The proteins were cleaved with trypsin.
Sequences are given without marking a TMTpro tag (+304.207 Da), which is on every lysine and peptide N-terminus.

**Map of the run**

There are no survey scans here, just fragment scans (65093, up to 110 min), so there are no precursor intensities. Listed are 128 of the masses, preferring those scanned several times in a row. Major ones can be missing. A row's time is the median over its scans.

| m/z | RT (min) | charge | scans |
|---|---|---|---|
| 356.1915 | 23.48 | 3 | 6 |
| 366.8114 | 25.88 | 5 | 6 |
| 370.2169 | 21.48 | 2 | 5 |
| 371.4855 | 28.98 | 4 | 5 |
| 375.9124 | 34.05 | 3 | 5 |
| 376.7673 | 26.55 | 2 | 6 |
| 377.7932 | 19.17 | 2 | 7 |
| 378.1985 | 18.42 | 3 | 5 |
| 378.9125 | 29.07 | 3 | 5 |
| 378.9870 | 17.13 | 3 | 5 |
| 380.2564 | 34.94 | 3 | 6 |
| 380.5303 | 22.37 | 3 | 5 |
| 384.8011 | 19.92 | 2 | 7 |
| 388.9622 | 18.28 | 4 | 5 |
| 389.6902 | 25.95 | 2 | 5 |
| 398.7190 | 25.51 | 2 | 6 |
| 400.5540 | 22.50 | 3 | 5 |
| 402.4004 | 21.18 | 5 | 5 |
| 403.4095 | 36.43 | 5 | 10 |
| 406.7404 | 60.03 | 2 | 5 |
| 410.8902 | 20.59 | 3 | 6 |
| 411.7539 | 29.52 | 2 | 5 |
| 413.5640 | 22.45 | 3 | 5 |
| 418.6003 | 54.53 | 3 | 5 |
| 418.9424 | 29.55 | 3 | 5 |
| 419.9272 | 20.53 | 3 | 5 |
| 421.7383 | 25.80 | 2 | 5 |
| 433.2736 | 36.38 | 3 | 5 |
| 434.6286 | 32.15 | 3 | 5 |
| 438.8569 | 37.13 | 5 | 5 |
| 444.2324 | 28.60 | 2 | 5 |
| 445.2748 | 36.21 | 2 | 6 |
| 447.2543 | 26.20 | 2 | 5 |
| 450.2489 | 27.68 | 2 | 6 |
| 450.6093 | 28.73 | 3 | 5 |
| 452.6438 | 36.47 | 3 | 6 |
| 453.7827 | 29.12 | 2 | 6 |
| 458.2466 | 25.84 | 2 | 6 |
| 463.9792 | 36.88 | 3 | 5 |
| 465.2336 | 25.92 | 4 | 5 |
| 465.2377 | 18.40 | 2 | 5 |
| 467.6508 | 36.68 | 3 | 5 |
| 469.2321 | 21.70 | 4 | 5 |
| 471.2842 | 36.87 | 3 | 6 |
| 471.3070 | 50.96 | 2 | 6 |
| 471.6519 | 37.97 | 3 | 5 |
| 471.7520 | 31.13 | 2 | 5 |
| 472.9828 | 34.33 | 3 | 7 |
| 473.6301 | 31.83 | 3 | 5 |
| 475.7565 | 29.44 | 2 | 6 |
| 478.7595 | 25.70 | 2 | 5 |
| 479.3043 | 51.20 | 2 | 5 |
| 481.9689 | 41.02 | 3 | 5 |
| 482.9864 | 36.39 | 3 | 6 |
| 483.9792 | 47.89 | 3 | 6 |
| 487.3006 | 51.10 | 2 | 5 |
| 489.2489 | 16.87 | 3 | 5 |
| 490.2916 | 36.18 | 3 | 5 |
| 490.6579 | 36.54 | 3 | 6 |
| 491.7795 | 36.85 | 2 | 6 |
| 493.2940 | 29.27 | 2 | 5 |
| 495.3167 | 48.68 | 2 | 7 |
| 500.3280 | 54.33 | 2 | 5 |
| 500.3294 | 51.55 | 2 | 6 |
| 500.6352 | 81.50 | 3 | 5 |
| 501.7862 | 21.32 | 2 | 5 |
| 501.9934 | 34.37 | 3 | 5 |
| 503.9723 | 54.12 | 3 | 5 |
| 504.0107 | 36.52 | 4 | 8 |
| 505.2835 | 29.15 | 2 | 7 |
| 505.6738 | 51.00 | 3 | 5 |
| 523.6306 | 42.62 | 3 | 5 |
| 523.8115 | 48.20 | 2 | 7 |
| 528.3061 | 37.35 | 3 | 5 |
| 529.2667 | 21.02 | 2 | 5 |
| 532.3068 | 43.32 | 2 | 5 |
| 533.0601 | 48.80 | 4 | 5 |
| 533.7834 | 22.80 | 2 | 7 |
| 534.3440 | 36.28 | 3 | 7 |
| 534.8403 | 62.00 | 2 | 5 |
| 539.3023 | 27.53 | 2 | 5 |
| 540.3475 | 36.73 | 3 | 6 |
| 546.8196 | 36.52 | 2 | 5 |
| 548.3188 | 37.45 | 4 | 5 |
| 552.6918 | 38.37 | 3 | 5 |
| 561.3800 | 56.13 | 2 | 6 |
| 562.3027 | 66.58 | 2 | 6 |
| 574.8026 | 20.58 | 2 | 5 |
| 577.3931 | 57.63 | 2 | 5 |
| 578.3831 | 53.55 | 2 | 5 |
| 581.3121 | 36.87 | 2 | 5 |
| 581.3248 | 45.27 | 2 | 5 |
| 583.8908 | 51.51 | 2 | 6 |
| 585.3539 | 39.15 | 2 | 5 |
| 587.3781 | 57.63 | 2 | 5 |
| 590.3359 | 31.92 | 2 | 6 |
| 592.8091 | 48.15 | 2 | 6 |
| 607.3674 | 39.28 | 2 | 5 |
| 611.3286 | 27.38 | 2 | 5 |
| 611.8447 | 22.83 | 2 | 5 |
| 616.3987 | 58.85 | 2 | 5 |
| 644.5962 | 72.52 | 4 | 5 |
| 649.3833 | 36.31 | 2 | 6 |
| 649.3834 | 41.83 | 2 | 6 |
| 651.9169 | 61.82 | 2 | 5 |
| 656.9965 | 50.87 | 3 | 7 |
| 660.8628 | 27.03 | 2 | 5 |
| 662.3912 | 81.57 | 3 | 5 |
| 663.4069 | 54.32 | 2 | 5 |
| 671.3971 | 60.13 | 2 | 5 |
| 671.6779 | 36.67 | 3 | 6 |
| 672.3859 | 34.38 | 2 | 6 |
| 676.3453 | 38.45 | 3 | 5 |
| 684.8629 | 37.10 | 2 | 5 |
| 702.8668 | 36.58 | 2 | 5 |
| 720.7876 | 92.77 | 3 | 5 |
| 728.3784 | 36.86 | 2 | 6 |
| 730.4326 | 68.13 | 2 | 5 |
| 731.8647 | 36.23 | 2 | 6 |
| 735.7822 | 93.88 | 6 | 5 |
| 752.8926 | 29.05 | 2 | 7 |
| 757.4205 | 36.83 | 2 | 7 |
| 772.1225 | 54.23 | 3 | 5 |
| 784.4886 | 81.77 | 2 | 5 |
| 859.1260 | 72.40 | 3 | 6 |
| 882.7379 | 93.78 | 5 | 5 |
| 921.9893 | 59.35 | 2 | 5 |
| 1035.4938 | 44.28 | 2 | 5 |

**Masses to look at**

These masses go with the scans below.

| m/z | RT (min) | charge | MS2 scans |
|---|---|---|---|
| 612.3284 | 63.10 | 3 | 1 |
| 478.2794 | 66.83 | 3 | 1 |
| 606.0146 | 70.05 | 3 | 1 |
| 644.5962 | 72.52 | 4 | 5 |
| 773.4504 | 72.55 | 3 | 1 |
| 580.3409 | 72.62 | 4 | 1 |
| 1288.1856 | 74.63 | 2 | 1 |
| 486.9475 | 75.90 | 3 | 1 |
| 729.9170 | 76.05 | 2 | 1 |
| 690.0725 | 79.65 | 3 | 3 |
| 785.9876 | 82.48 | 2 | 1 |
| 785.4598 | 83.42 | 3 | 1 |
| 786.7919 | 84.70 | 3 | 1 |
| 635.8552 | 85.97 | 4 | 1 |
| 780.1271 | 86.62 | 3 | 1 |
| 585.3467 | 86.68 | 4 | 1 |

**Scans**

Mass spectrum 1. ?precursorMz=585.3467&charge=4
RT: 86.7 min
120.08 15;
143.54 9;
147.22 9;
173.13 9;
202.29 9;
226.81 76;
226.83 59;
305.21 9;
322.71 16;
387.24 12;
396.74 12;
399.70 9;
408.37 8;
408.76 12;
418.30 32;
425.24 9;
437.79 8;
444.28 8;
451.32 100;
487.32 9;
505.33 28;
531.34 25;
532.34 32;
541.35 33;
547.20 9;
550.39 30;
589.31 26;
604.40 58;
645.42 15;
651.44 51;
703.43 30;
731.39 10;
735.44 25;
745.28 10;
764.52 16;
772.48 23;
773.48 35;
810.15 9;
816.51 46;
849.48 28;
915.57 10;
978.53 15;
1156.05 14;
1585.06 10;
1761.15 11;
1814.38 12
Assignment: ISVMGGEQAANVLLTVK 0.99
Peak labels: whole tag 305.21, b_1 418.30, y_1 451.32, b_2-18 487.32, b_2 505.33, y_2 550.39, b_3 604.40, y_3 651.44, b_4 735.44, y_4 764.52, b_6 849.48, b_7 978.53

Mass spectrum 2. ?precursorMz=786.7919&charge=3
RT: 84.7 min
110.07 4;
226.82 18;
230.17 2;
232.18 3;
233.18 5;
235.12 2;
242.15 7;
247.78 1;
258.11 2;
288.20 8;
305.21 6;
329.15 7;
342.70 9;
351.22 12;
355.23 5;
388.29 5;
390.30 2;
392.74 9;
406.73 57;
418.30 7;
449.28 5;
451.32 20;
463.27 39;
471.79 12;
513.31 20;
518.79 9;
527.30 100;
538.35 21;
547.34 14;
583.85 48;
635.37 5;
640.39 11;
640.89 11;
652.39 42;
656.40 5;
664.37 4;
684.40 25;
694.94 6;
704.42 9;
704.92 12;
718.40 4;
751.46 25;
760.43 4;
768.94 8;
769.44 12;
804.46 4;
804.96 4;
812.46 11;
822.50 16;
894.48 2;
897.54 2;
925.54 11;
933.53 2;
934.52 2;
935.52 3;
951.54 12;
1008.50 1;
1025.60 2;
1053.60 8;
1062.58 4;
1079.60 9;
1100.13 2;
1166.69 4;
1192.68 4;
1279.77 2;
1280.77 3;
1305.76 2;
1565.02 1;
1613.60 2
Assignment: LEHQLQLLQEAVNSK 0.99
Peak labels: Imm-H 110.07, QL internal 242.15, QE internal 258.11, whole tag 305.21, QEA internal 329.15, b_3(2+) 342.70, LQL internal 355.23, a_1 390.30, b_4(2+) 406.73, b_1 418.30, y_1 451.32, b_5(2+) 463.27, b_6-17(2+) 518.79, b_6(2+) 527.30, y_2 538.35, b_2 547.34, b_7(2+) 583.85, y_3-17 635.37, b_8(2+) 640.39, b_8(2+) isotope 640.89, y_3 652.39, a_3 656.40, b_3 684.40, b_9(2+) 704.42, b_9(2+) isotope 704.92, y_4 751.46, b_10-17(2+) 760.43, b_10(2+) 768.94, b_10(2+) isotope 769.44, b_11(2+) 804.46, b_11(2+) isotope 804.96, b_4 812.46, y_5 822.50, a_5 897.54, b_5 925.54, y_6-18 933.53, y_6-17 934.52, y_6-17 isotope 935.52, y_6 951.54, a_6 1025.60, b_6 1053.60, y_7-17 1062.58, y_7 1079.60, b_7 1166.69, y_8 1192.68, b_8 1279.77, b_8 isotope 1280.77, y_9 1305.76

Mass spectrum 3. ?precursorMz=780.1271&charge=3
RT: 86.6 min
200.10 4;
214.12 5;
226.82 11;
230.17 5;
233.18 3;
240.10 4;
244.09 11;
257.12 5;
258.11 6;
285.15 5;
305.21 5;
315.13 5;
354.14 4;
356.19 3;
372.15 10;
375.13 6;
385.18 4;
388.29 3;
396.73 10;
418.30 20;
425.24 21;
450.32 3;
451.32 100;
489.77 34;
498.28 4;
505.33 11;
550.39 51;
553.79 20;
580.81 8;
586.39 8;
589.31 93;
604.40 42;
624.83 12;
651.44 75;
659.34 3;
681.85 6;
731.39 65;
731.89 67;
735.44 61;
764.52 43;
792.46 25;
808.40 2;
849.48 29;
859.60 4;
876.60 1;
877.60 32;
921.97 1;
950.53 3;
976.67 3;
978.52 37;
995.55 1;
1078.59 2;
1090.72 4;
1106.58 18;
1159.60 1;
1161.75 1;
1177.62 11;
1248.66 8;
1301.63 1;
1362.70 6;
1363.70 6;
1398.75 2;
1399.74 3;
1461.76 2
Same neutral mass as scan 1, in a different charge state and at about the same time. The peaks in common include scan 1's b_3, b_4, b_6, b_7, y_1, y_2, y_3 and y_4.
Assignment: ISVMGGEQAANVLLTVK 0.99
Peak labels: QA internal 200.10, NV internal 214.12, EQ-18 internal 240.10, GGE internal 244.09, AAN internal 257.12, EQ internal 258.11, ANV internal 285.15, whole tag 305.21, GEQ internal 315.13, AANV internal 356.19, GGEQ internal 372.15, MGGE internal 375.13, QAAN internal 385.18, b_1 418.30, y_1 451.32, b_2 505.33, y_2 550.39, b_3-18 586.39, b_3 604.40, y_3 651.44, b_4 735.44, y_4 764.52, b_5 792.46, b_6 849.48, y_5-18 859.60, y_5 877.60, a_7 950.53, y_6 976.67, b_7 978.52, a_8 1078.59, y_7 1090.72, b_8 1106.58, b_9-18 1159.60, y_8 1161.75, b_9 1177.62, b_10 1248.66, b_11 1362.70, b_11 isotope 1363.70, b_12 1461.76

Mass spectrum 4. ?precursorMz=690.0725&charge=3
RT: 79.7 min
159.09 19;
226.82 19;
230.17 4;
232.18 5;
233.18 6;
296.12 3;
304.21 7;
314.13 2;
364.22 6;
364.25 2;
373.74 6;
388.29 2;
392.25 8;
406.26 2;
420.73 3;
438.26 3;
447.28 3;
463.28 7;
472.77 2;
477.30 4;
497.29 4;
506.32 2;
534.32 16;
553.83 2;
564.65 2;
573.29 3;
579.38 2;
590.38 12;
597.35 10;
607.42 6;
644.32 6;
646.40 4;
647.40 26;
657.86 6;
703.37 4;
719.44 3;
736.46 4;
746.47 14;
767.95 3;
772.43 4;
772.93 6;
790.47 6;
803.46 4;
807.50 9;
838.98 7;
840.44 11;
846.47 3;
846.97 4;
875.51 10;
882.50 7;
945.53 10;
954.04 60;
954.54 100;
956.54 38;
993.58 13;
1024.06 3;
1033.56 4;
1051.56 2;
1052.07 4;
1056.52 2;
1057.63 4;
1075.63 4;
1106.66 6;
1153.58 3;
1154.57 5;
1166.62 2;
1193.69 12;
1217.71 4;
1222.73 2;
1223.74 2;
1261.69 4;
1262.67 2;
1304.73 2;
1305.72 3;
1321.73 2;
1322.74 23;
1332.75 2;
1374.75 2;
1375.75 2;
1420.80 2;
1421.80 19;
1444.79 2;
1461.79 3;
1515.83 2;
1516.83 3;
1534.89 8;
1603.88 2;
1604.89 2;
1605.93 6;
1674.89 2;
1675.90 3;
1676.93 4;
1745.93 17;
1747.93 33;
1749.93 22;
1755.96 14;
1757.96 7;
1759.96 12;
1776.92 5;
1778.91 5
Assignment: SAALVESLWAEKR 0.99
Peak labels: Imm-W 159.09, y_2(2+) 304.21, a_1 364.25, b_1 392.25, b_2 463.28, y_5(2+) 497.29, a_3 506.32, b_3 534.32, y_6(2+) 553.83, y_7(2+) 597.35, y_2 607.42, b_4 647.40, y_3-17 719.44, y_3 736.46, b_5 746.47, y_10(2+) 767.95, y_4-17 790.47, y_11(2+) 803.46, y_4 807.50, y_12(2+) 838.98, b_6 875.51, y_5 993.58, b_8-18 1057.63, b_8 1075.63, y_6 1106.66, y_7 1193.69, y_8-18 1304.73, y_8-17 1305.72, y_8 1322.74, b_10 1332.75, y_9 1421.80, b_11 1461.79, y_10 1534.89, y_11 1605.93
Another precursor seems to contribute: TALHLATYRPDFPSVAGWPSEPVANFHR [z=5] - b_2 477.30, y_4 573.29, b_3 590.38, y_5 644.32, y_7 840.44, y_9 1056.52, y_10 1153.58

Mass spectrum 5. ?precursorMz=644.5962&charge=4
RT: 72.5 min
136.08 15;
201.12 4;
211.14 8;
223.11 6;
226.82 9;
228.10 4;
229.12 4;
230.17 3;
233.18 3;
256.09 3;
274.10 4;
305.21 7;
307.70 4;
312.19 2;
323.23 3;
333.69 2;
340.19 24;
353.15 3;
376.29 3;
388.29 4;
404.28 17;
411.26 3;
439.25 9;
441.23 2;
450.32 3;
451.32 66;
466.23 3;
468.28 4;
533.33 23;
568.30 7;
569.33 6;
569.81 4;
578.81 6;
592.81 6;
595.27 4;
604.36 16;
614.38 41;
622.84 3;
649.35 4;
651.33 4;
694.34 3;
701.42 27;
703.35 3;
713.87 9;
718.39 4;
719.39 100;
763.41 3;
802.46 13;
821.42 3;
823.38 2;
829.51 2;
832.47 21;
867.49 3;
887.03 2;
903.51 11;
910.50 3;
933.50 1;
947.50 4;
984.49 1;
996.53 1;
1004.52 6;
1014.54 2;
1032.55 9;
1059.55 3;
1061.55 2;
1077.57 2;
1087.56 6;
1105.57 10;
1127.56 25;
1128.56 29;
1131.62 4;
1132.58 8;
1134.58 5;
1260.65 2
Assignment: VEADLN[Deamidated]GTPIEVETTSYK 0.99
Peak labels: Imm-Y 136.08, DL-28 internal 201.12, PI internal 211.14, DL internal 229.12, N[Deamidated]GT-18 internal 256.09, N[Deamidated]GT internal 274.10, whole tag 305.21, y_2(2+) 307.70, TPI internal 312.19, PIE internal 340.19, a_1 376.29, b_1 404.28, PIEV internal 439.25, TPIE internal 441.23, y_1 451.32, b_2 533.33, PIEVE internal 568.30, b_3 604.36, y_2 614.38, y_3 701.42, b_4 719.39, y_4 802.46, b_5 832.47, y_5 903.51, b_6 947.50, b_7 1004.52, y_6-18 1014.54, y_6 1032.55, a_8 1077.57, b_8-18 1087.56, b_8 1105.57, y_7 1131.62, y_8 1260.65

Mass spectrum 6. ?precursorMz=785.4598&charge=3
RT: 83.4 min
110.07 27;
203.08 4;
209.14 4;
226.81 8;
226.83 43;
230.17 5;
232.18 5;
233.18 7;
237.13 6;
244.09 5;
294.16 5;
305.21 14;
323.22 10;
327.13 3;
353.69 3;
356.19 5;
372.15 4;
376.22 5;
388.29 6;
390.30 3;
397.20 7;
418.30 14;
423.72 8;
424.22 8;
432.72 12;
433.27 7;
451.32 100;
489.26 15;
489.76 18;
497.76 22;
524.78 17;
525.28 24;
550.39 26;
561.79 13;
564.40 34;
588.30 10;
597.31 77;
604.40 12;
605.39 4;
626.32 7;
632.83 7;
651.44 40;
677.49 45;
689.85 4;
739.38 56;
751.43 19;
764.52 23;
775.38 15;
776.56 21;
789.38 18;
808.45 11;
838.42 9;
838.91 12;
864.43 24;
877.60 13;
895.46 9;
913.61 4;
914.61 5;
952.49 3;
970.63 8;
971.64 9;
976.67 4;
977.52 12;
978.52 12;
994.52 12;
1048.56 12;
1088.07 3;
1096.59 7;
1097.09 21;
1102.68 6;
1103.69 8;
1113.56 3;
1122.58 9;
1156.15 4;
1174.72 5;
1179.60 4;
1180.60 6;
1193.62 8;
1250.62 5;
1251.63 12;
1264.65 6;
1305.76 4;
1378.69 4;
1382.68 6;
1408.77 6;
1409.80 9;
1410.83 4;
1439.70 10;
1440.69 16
Against scan 3, this peptide measures about 16.00 Da heavier. The peaks in common include that scan's b_1, b_3, y_1, y_2, y_3, y_4, y_5 and y_6. Moved by the same mass: scan 3's b_4 to 751.43, b_5 to 808.45, b_7 to 994.52, b_8 to 1122.58, b_9 to 1193.62.
Assignment: ISVM[Oxidation]GGEQAANVLLTVK 0.99
Peak labels: GGE internal 244.09, whole tag 305.21, AANV internal 356.19, GGEQ internal 372.15, a_1 390.30, b_1 418.30, y_1 451.32, y_2 550.39, b_3 604.40, y_3 651.44, b_4 751.43, y_4 764.52, b_5 808.45, y_5 877.60, y_6 976.67, b_7 994.52, b_8 1122.58, b_9 1193.62, b_10 1264.65, b_11 1378.69
Another precursor seems to contribute: QGTDSALAMAMGHVILK [z=3] - y_2 564.40, y_3 677.49, y_4 776.56, b_6 864.43, y_5 913.61, y_6 970.63, b_7 977.52, b_8 1048.56, b_9 1179.60

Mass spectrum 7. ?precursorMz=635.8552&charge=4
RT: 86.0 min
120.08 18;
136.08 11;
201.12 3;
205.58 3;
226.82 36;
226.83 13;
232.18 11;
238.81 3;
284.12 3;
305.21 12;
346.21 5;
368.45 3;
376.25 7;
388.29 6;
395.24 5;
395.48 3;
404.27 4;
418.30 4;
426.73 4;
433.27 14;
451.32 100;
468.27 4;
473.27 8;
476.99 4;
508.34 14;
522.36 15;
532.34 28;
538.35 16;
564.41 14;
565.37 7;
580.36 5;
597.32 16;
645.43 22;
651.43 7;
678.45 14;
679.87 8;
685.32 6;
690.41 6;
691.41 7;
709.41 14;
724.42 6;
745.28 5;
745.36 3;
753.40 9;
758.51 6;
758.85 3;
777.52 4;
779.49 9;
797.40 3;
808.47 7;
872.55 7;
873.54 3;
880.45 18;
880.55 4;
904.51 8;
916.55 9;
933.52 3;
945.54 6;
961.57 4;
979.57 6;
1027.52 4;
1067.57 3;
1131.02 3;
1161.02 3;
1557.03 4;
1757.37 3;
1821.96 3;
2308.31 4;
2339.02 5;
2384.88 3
Assignment: QVLLNYFGNLEHVEEK 0.99
Peak labels: Imm-F 120.08, Imm-Y 136.08, whole tag 305.21, b_1 433.27, y_1 451.32, y_5(2+) 473.27, b_2 532.34, y_2 580.36, b_3 645.43, y_9(2+) 679.87, y_3 709.41, y_10(2+) 753.40, b_4 758.51, y_4 808.47, b_5 872.55, y_5 945.54

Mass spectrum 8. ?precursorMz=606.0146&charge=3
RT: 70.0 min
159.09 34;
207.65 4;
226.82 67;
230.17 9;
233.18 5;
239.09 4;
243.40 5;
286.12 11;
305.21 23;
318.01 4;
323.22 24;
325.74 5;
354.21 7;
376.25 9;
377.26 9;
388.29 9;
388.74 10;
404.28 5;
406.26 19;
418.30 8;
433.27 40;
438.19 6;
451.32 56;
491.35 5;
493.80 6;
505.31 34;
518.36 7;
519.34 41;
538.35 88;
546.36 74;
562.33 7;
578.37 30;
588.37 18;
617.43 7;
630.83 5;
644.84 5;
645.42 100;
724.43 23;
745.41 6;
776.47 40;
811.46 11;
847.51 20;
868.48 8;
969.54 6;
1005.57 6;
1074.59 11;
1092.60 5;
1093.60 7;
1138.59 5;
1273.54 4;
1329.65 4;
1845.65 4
Assignment: QIVMATGSWSK 0.75 / QLVMATGSWSK 0.20
The I/L forms fit the peaks equally well.
Peak labels for the first candidate: Imm-W 159.09, whole tag 305.21, y_3-17(2+) 354.21, b_1 433.27, y_1 451.32, a_2 518.36, y_2 538.35, b_2 546.36, a_3 617.43, b_3 645.42, y_3 724.43, b_4 776.47, y_4 811.46, b_5 847.51, y_5 868.48, y_6 969.54, b_7 1005.57, b_8-18 1074.59, b_8 1092.60, b_8 isotope 1093.60

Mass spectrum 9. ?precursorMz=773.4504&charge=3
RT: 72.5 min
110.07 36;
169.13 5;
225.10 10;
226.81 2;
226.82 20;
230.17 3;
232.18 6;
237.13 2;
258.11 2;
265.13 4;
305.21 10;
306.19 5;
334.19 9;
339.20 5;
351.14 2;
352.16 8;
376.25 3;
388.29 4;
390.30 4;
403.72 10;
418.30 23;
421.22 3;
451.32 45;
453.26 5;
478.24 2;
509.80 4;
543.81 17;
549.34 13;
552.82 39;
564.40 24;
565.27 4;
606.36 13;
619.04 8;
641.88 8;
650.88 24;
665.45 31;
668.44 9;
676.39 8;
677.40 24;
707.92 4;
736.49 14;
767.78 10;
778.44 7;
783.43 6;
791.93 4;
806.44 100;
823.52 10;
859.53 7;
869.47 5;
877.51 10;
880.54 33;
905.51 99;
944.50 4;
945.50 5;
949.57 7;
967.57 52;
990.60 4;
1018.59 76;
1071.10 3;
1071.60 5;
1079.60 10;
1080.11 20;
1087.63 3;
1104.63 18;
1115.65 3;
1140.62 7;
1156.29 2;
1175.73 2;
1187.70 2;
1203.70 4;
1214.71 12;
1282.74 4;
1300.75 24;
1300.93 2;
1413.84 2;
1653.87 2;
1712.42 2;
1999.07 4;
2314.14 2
Assignment: LMGAEVIPVHSGSATLK 0.99
Peak labels: Imm-H 110.07, HS internal 225.10, VH internal 237.13, GAE internal 258.11, whole tag 305.21, PVH internal 334.19, a_1 390.30, b_1 418.30, PVHS internal 421.22, y_1 451.32, PVHSG internal 478.24, y_8-18(2+) 543.81, b_2 549.34, y_8(2+) 552.82, y_2 564.40, PVHSGS internal 565.27, b_3 606.36, y_10-18(2+) 641.88, y_10(2+) 650.88, y_3 665.45, b_10(2+) 676.39, b_4 677.40, y_4 736.49, prec-17(3+) 767.78, a_5 778.44, b_13(2+) 791.93, b_5 806.44, y_5 823.52, a_6 877.51, y_6 880.54, b_6 905.51, y_7-18 949.57, y_7 967.57, a_7 990.60, b_7 1018.59, y_8 1104.63, b_8 1115.65, y_9 1203.70, b_9 1214.71, y_10-18 1282.74, y_10 1300.75, y_11 1413.84

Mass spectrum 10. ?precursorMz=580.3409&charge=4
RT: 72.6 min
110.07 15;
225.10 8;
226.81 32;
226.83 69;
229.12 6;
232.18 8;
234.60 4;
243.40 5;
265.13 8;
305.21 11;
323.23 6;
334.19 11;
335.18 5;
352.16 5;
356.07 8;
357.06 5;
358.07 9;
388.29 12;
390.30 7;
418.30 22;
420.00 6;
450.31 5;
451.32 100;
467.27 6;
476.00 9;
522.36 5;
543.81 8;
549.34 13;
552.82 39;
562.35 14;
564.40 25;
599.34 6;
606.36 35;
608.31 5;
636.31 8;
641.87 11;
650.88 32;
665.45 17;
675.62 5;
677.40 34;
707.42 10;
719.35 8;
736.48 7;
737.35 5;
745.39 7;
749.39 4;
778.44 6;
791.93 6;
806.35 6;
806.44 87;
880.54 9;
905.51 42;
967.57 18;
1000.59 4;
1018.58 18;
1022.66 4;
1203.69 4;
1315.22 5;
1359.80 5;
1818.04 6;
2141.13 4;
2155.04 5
The same neutral mass as scan 9, at another charge and at about the same time. The peaks in common include that scan's y_2, y_3, y_4, y_6, y_7, y_8(2+), y_9 and y_10(2+).
Assignment: LMGAEVIPVHSGSATLK 0.99
Peak labels: Imm-H 110.07, HS internal 225.10, EV internal 229.12, whole tag 305.21, PVH internal 334.19, a_1 390.30, b_1 418.30, y_1 451.32, y_8-18(2+) 543.81, b_2 549.34, y_8(2+) 552.82, y_2 564.40, b_3 606.36, y_10-18(2+) 641.87, y_10(2+) 650.88, y_3 665.45, b_4 677.40, y_11(2+) 707.42, y_4 736.48, a_5 778.44, b_13(2+) 791.93, b_5 806.44, y_6 880.54, b_6 905.51, y_7 967.57, b_7-18 1000.59, b_7 1018.58, y_9 1203.69

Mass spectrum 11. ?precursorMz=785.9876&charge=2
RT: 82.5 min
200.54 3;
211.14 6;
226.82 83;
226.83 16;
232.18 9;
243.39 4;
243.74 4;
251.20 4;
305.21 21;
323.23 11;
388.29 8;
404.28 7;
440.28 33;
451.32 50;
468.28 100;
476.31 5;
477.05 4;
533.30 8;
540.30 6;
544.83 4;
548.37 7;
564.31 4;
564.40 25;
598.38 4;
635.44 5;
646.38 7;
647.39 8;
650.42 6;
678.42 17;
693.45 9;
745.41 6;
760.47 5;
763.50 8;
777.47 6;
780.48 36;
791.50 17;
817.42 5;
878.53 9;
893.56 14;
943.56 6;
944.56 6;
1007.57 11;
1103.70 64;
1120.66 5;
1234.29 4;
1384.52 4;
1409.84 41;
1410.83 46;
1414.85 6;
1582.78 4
Assignment: YPLISELK 0.99
Peak labels: PL internal 211.14, whole tag 305.21, a_1 440.28, y_1 451.32, b_1 468.28, PLISE internal 540.30, y_2 564.40, a_3 650.42, b_3 678.42, y_3 693.45, a_4 763.50, prec-17(2+) 777.47, y_4 780.48, b_4 791.50, b_5 878.53, y_5 893.56, b_6 1007.57, y_7 1103.70, b_7 1120.66

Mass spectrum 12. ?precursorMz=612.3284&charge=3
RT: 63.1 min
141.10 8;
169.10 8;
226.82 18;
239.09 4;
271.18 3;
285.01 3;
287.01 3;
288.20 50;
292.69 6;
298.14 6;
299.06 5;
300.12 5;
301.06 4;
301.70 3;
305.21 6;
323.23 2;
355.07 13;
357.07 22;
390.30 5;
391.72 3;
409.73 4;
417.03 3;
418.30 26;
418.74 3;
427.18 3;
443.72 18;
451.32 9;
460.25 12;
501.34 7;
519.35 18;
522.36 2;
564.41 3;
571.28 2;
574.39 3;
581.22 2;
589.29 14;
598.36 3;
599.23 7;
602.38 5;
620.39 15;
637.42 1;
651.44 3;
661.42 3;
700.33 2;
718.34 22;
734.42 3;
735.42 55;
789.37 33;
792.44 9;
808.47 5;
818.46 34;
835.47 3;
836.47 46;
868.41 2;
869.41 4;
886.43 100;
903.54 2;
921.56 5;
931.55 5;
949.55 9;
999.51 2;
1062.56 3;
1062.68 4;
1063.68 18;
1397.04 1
Assignment: LTTDTLPAEEGDLR 0.99
Peak labels: PA-28 internal 141.10, PA internal 169.10, y_2-17 271.18, y_2 288.20, PAE internal 298.14, whole tag 305.21, a_1 390.30, b_1 418.30, PAEE internal 427.18, y_8(2+) 443.72, y_4 460.25, b_2-18 501.34, b_2 519.35, y_5-18 571.28, y_5 589.29, PAEEGD internal 599.23, b_3-18 602.38, b_3 620.39, y_6-18 700.33, y_6 718.34, b_4 735.42, y_7 789.37, a_5 808.47, b_5-18 818.46, b_5 836.47, y_8-18 868.41, y_8-17 869.41, y_8 886.43, a_6 921.56, b_6-18 931.55, b_6 949.55, y_9 999.51

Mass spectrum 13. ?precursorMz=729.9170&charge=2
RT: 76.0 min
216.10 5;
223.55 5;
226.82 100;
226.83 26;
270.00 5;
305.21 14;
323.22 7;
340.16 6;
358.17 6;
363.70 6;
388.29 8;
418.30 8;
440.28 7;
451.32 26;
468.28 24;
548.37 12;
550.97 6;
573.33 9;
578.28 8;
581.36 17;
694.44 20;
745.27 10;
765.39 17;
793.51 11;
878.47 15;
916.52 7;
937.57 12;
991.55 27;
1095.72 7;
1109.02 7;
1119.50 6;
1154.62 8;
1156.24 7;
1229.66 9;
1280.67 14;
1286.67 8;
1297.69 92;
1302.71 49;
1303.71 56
Assignment: YIIVSGFAER 0.99
Peak labels: whole tag 305.21, y_3-17 358.17, a_1 440.28, b_1 468.28, b_2 581.36, b_3 694.44, y_7 765.39, b_4 793.51, y_8 878.47, b_6 937.57, y_9 991.55

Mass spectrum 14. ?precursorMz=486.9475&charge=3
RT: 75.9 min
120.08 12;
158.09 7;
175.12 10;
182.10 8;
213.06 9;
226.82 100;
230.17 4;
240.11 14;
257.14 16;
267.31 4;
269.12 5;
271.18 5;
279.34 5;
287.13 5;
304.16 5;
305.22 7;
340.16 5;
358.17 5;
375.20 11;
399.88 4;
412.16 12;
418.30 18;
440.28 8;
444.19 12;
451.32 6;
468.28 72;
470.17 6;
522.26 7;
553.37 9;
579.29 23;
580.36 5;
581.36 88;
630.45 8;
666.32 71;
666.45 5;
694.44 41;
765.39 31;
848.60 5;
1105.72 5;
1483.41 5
Same neutral mass as scan 13, at another charge and at about the same time. Shared peaks include that scan's b_1, b_2, b_3 and y_7.
Assignment: YIIVSGFAER 0.99
Peak labels: Imm-F 120.08, y_1-17 158.09, y_1 175.12, y_2-17 287.13, y_2 304.16, whole tag 305.22, y_3-17 358.17, y_3 375.20, a_1 440.28, b_1 468.28, y_4 522.26, a_2 553.37, y_5 579.29, b_2 581.36, y_6 666.32, a_3 666.45, b_3 694.44, y_7 765.39

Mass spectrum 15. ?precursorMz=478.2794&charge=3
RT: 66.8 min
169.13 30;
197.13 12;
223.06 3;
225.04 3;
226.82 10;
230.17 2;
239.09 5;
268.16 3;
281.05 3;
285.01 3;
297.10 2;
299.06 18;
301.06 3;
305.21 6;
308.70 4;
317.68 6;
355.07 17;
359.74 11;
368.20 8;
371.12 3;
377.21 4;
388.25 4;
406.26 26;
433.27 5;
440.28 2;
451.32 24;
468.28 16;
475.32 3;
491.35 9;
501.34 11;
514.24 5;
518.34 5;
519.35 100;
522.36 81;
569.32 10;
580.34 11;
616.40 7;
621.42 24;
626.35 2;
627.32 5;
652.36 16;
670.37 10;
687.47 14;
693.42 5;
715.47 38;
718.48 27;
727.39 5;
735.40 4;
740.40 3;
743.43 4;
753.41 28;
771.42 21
Assignment: GAFLLISHDR 0.90
Peak labels: whole tag 305.21, b_2 433.27, y_4 514.24, b_3 580.34, y_5 627.32, b_4 693.42, y_6 740.40

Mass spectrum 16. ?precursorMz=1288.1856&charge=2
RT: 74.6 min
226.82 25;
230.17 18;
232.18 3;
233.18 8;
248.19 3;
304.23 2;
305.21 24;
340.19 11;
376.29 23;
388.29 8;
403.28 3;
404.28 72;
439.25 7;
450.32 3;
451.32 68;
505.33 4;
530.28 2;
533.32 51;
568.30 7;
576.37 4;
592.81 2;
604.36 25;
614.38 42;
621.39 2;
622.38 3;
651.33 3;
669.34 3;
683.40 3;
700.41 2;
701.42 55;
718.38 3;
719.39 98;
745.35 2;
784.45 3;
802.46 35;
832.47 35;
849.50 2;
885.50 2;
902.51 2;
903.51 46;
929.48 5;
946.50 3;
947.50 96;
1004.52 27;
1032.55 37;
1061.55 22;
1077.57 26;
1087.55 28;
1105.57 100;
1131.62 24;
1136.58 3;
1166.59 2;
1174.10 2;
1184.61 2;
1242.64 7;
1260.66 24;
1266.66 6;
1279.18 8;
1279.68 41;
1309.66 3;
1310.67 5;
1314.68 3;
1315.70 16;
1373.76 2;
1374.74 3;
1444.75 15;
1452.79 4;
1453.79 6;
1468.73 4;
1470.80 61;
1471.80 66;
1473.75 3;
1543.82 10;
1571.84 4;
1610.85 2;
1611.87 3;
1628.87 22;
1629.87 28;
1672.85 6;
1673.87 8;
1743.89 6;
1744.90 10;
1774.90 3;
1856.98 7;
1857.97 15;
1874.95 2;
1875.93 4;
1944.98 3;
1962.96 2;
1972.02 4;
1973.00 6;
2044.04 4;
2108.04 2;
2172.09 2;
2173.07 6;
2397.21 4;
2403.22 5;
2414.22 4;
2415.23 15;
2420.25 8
The same neutral mass as scan 5, at another charge, but 2 min later. The peaks in common include scan 5's y_1, y_2, y_3, y_4, y_5, y_6, y_7 and y_8.
Assignment: VEADLN[Deamidated]GTPIEVETTSYK 0.99
Peak labels: whole tag 305.21, PIE internal 340.19, a_1 376.29, b_1 404.28, PIEV internal 439.25, y_1 451.32, a_2 505.33, b_2 533.32, PIEVE internal 568.30, a_3 576.37, b_3 604.36, y_2 614.38, y_3-18 683.40, y_3 701.42, b_4 719.39, y_4-18 784.45, y_4 802.46, b_5 832.47, y_5-18 885.50, y_5 903.51, b_6 947.50, b_7 1004.52, y_6 1032.55, a_8 1077.57, b_8-18 1087.55, b_8 1105.57, y_7 1131.62, b_9-18 1184.61, y_8-18 1242.64, y_8 1260.66, prec-18(2+) 1279.18, prec-17(2+) 1279.68, b_10 1315.70, b_11 1444.75, y_10-18 1452.79, y_10-18 isotope 1453.79, y_10 1470.80, y_10 isotope 1471.80, b_12 1543.82, y_11 1571.84, y_12-18 1610.85, y_12 1628.87, y_12 isotope 1629.87, b_13 1672.85, y_13 1743.89, y_13 isotope 1744.90, y_14 1856.98, y_14 isotope 1857.97, b_15 1874.95, y_15 1972.02, y_17 2172.09

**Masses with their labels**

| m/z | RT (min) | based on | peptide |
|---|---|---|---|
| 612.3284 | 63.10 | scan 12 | LTTDTLPAEEGDLR |
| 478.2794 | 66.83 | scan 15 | GAFLLISHDR |
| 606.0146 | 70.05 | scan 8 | QIVMATGSWSK (I or L uncertain) |
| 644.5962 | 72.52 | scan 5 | VEADLN[Deamidated]GTPIEVETTSYK |
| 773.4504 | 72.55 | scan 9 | LMGAEVIPVHSGSATLK |
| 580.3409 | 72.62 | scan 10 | LMGAEVIPVHSGSATLK |
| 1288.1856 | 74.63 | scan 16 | VEADLN[Deamidated]GTPIEVETTSYK |
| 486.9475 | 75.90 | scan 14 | YIIVSGFAER |
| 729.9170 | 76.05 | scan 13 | YIIVSGFAER |
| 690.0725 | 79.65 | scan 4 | SAALVESLWAEKR |
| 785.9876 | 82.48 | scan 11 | YPLISELK |
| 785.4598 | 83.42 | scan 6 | ISVM[Oxidation]GGEQAANVLLTVK |
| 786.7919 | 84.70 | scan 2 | LEHQLQLLQEAVNSK |
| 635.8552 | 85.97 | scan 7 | QVLLNYFGNLEHVEEK |
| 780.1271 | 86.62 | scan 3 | ISVMGGEQAANVLLTVK |
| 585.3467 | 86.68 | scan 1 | ISVMGGEQAANVLLTVK |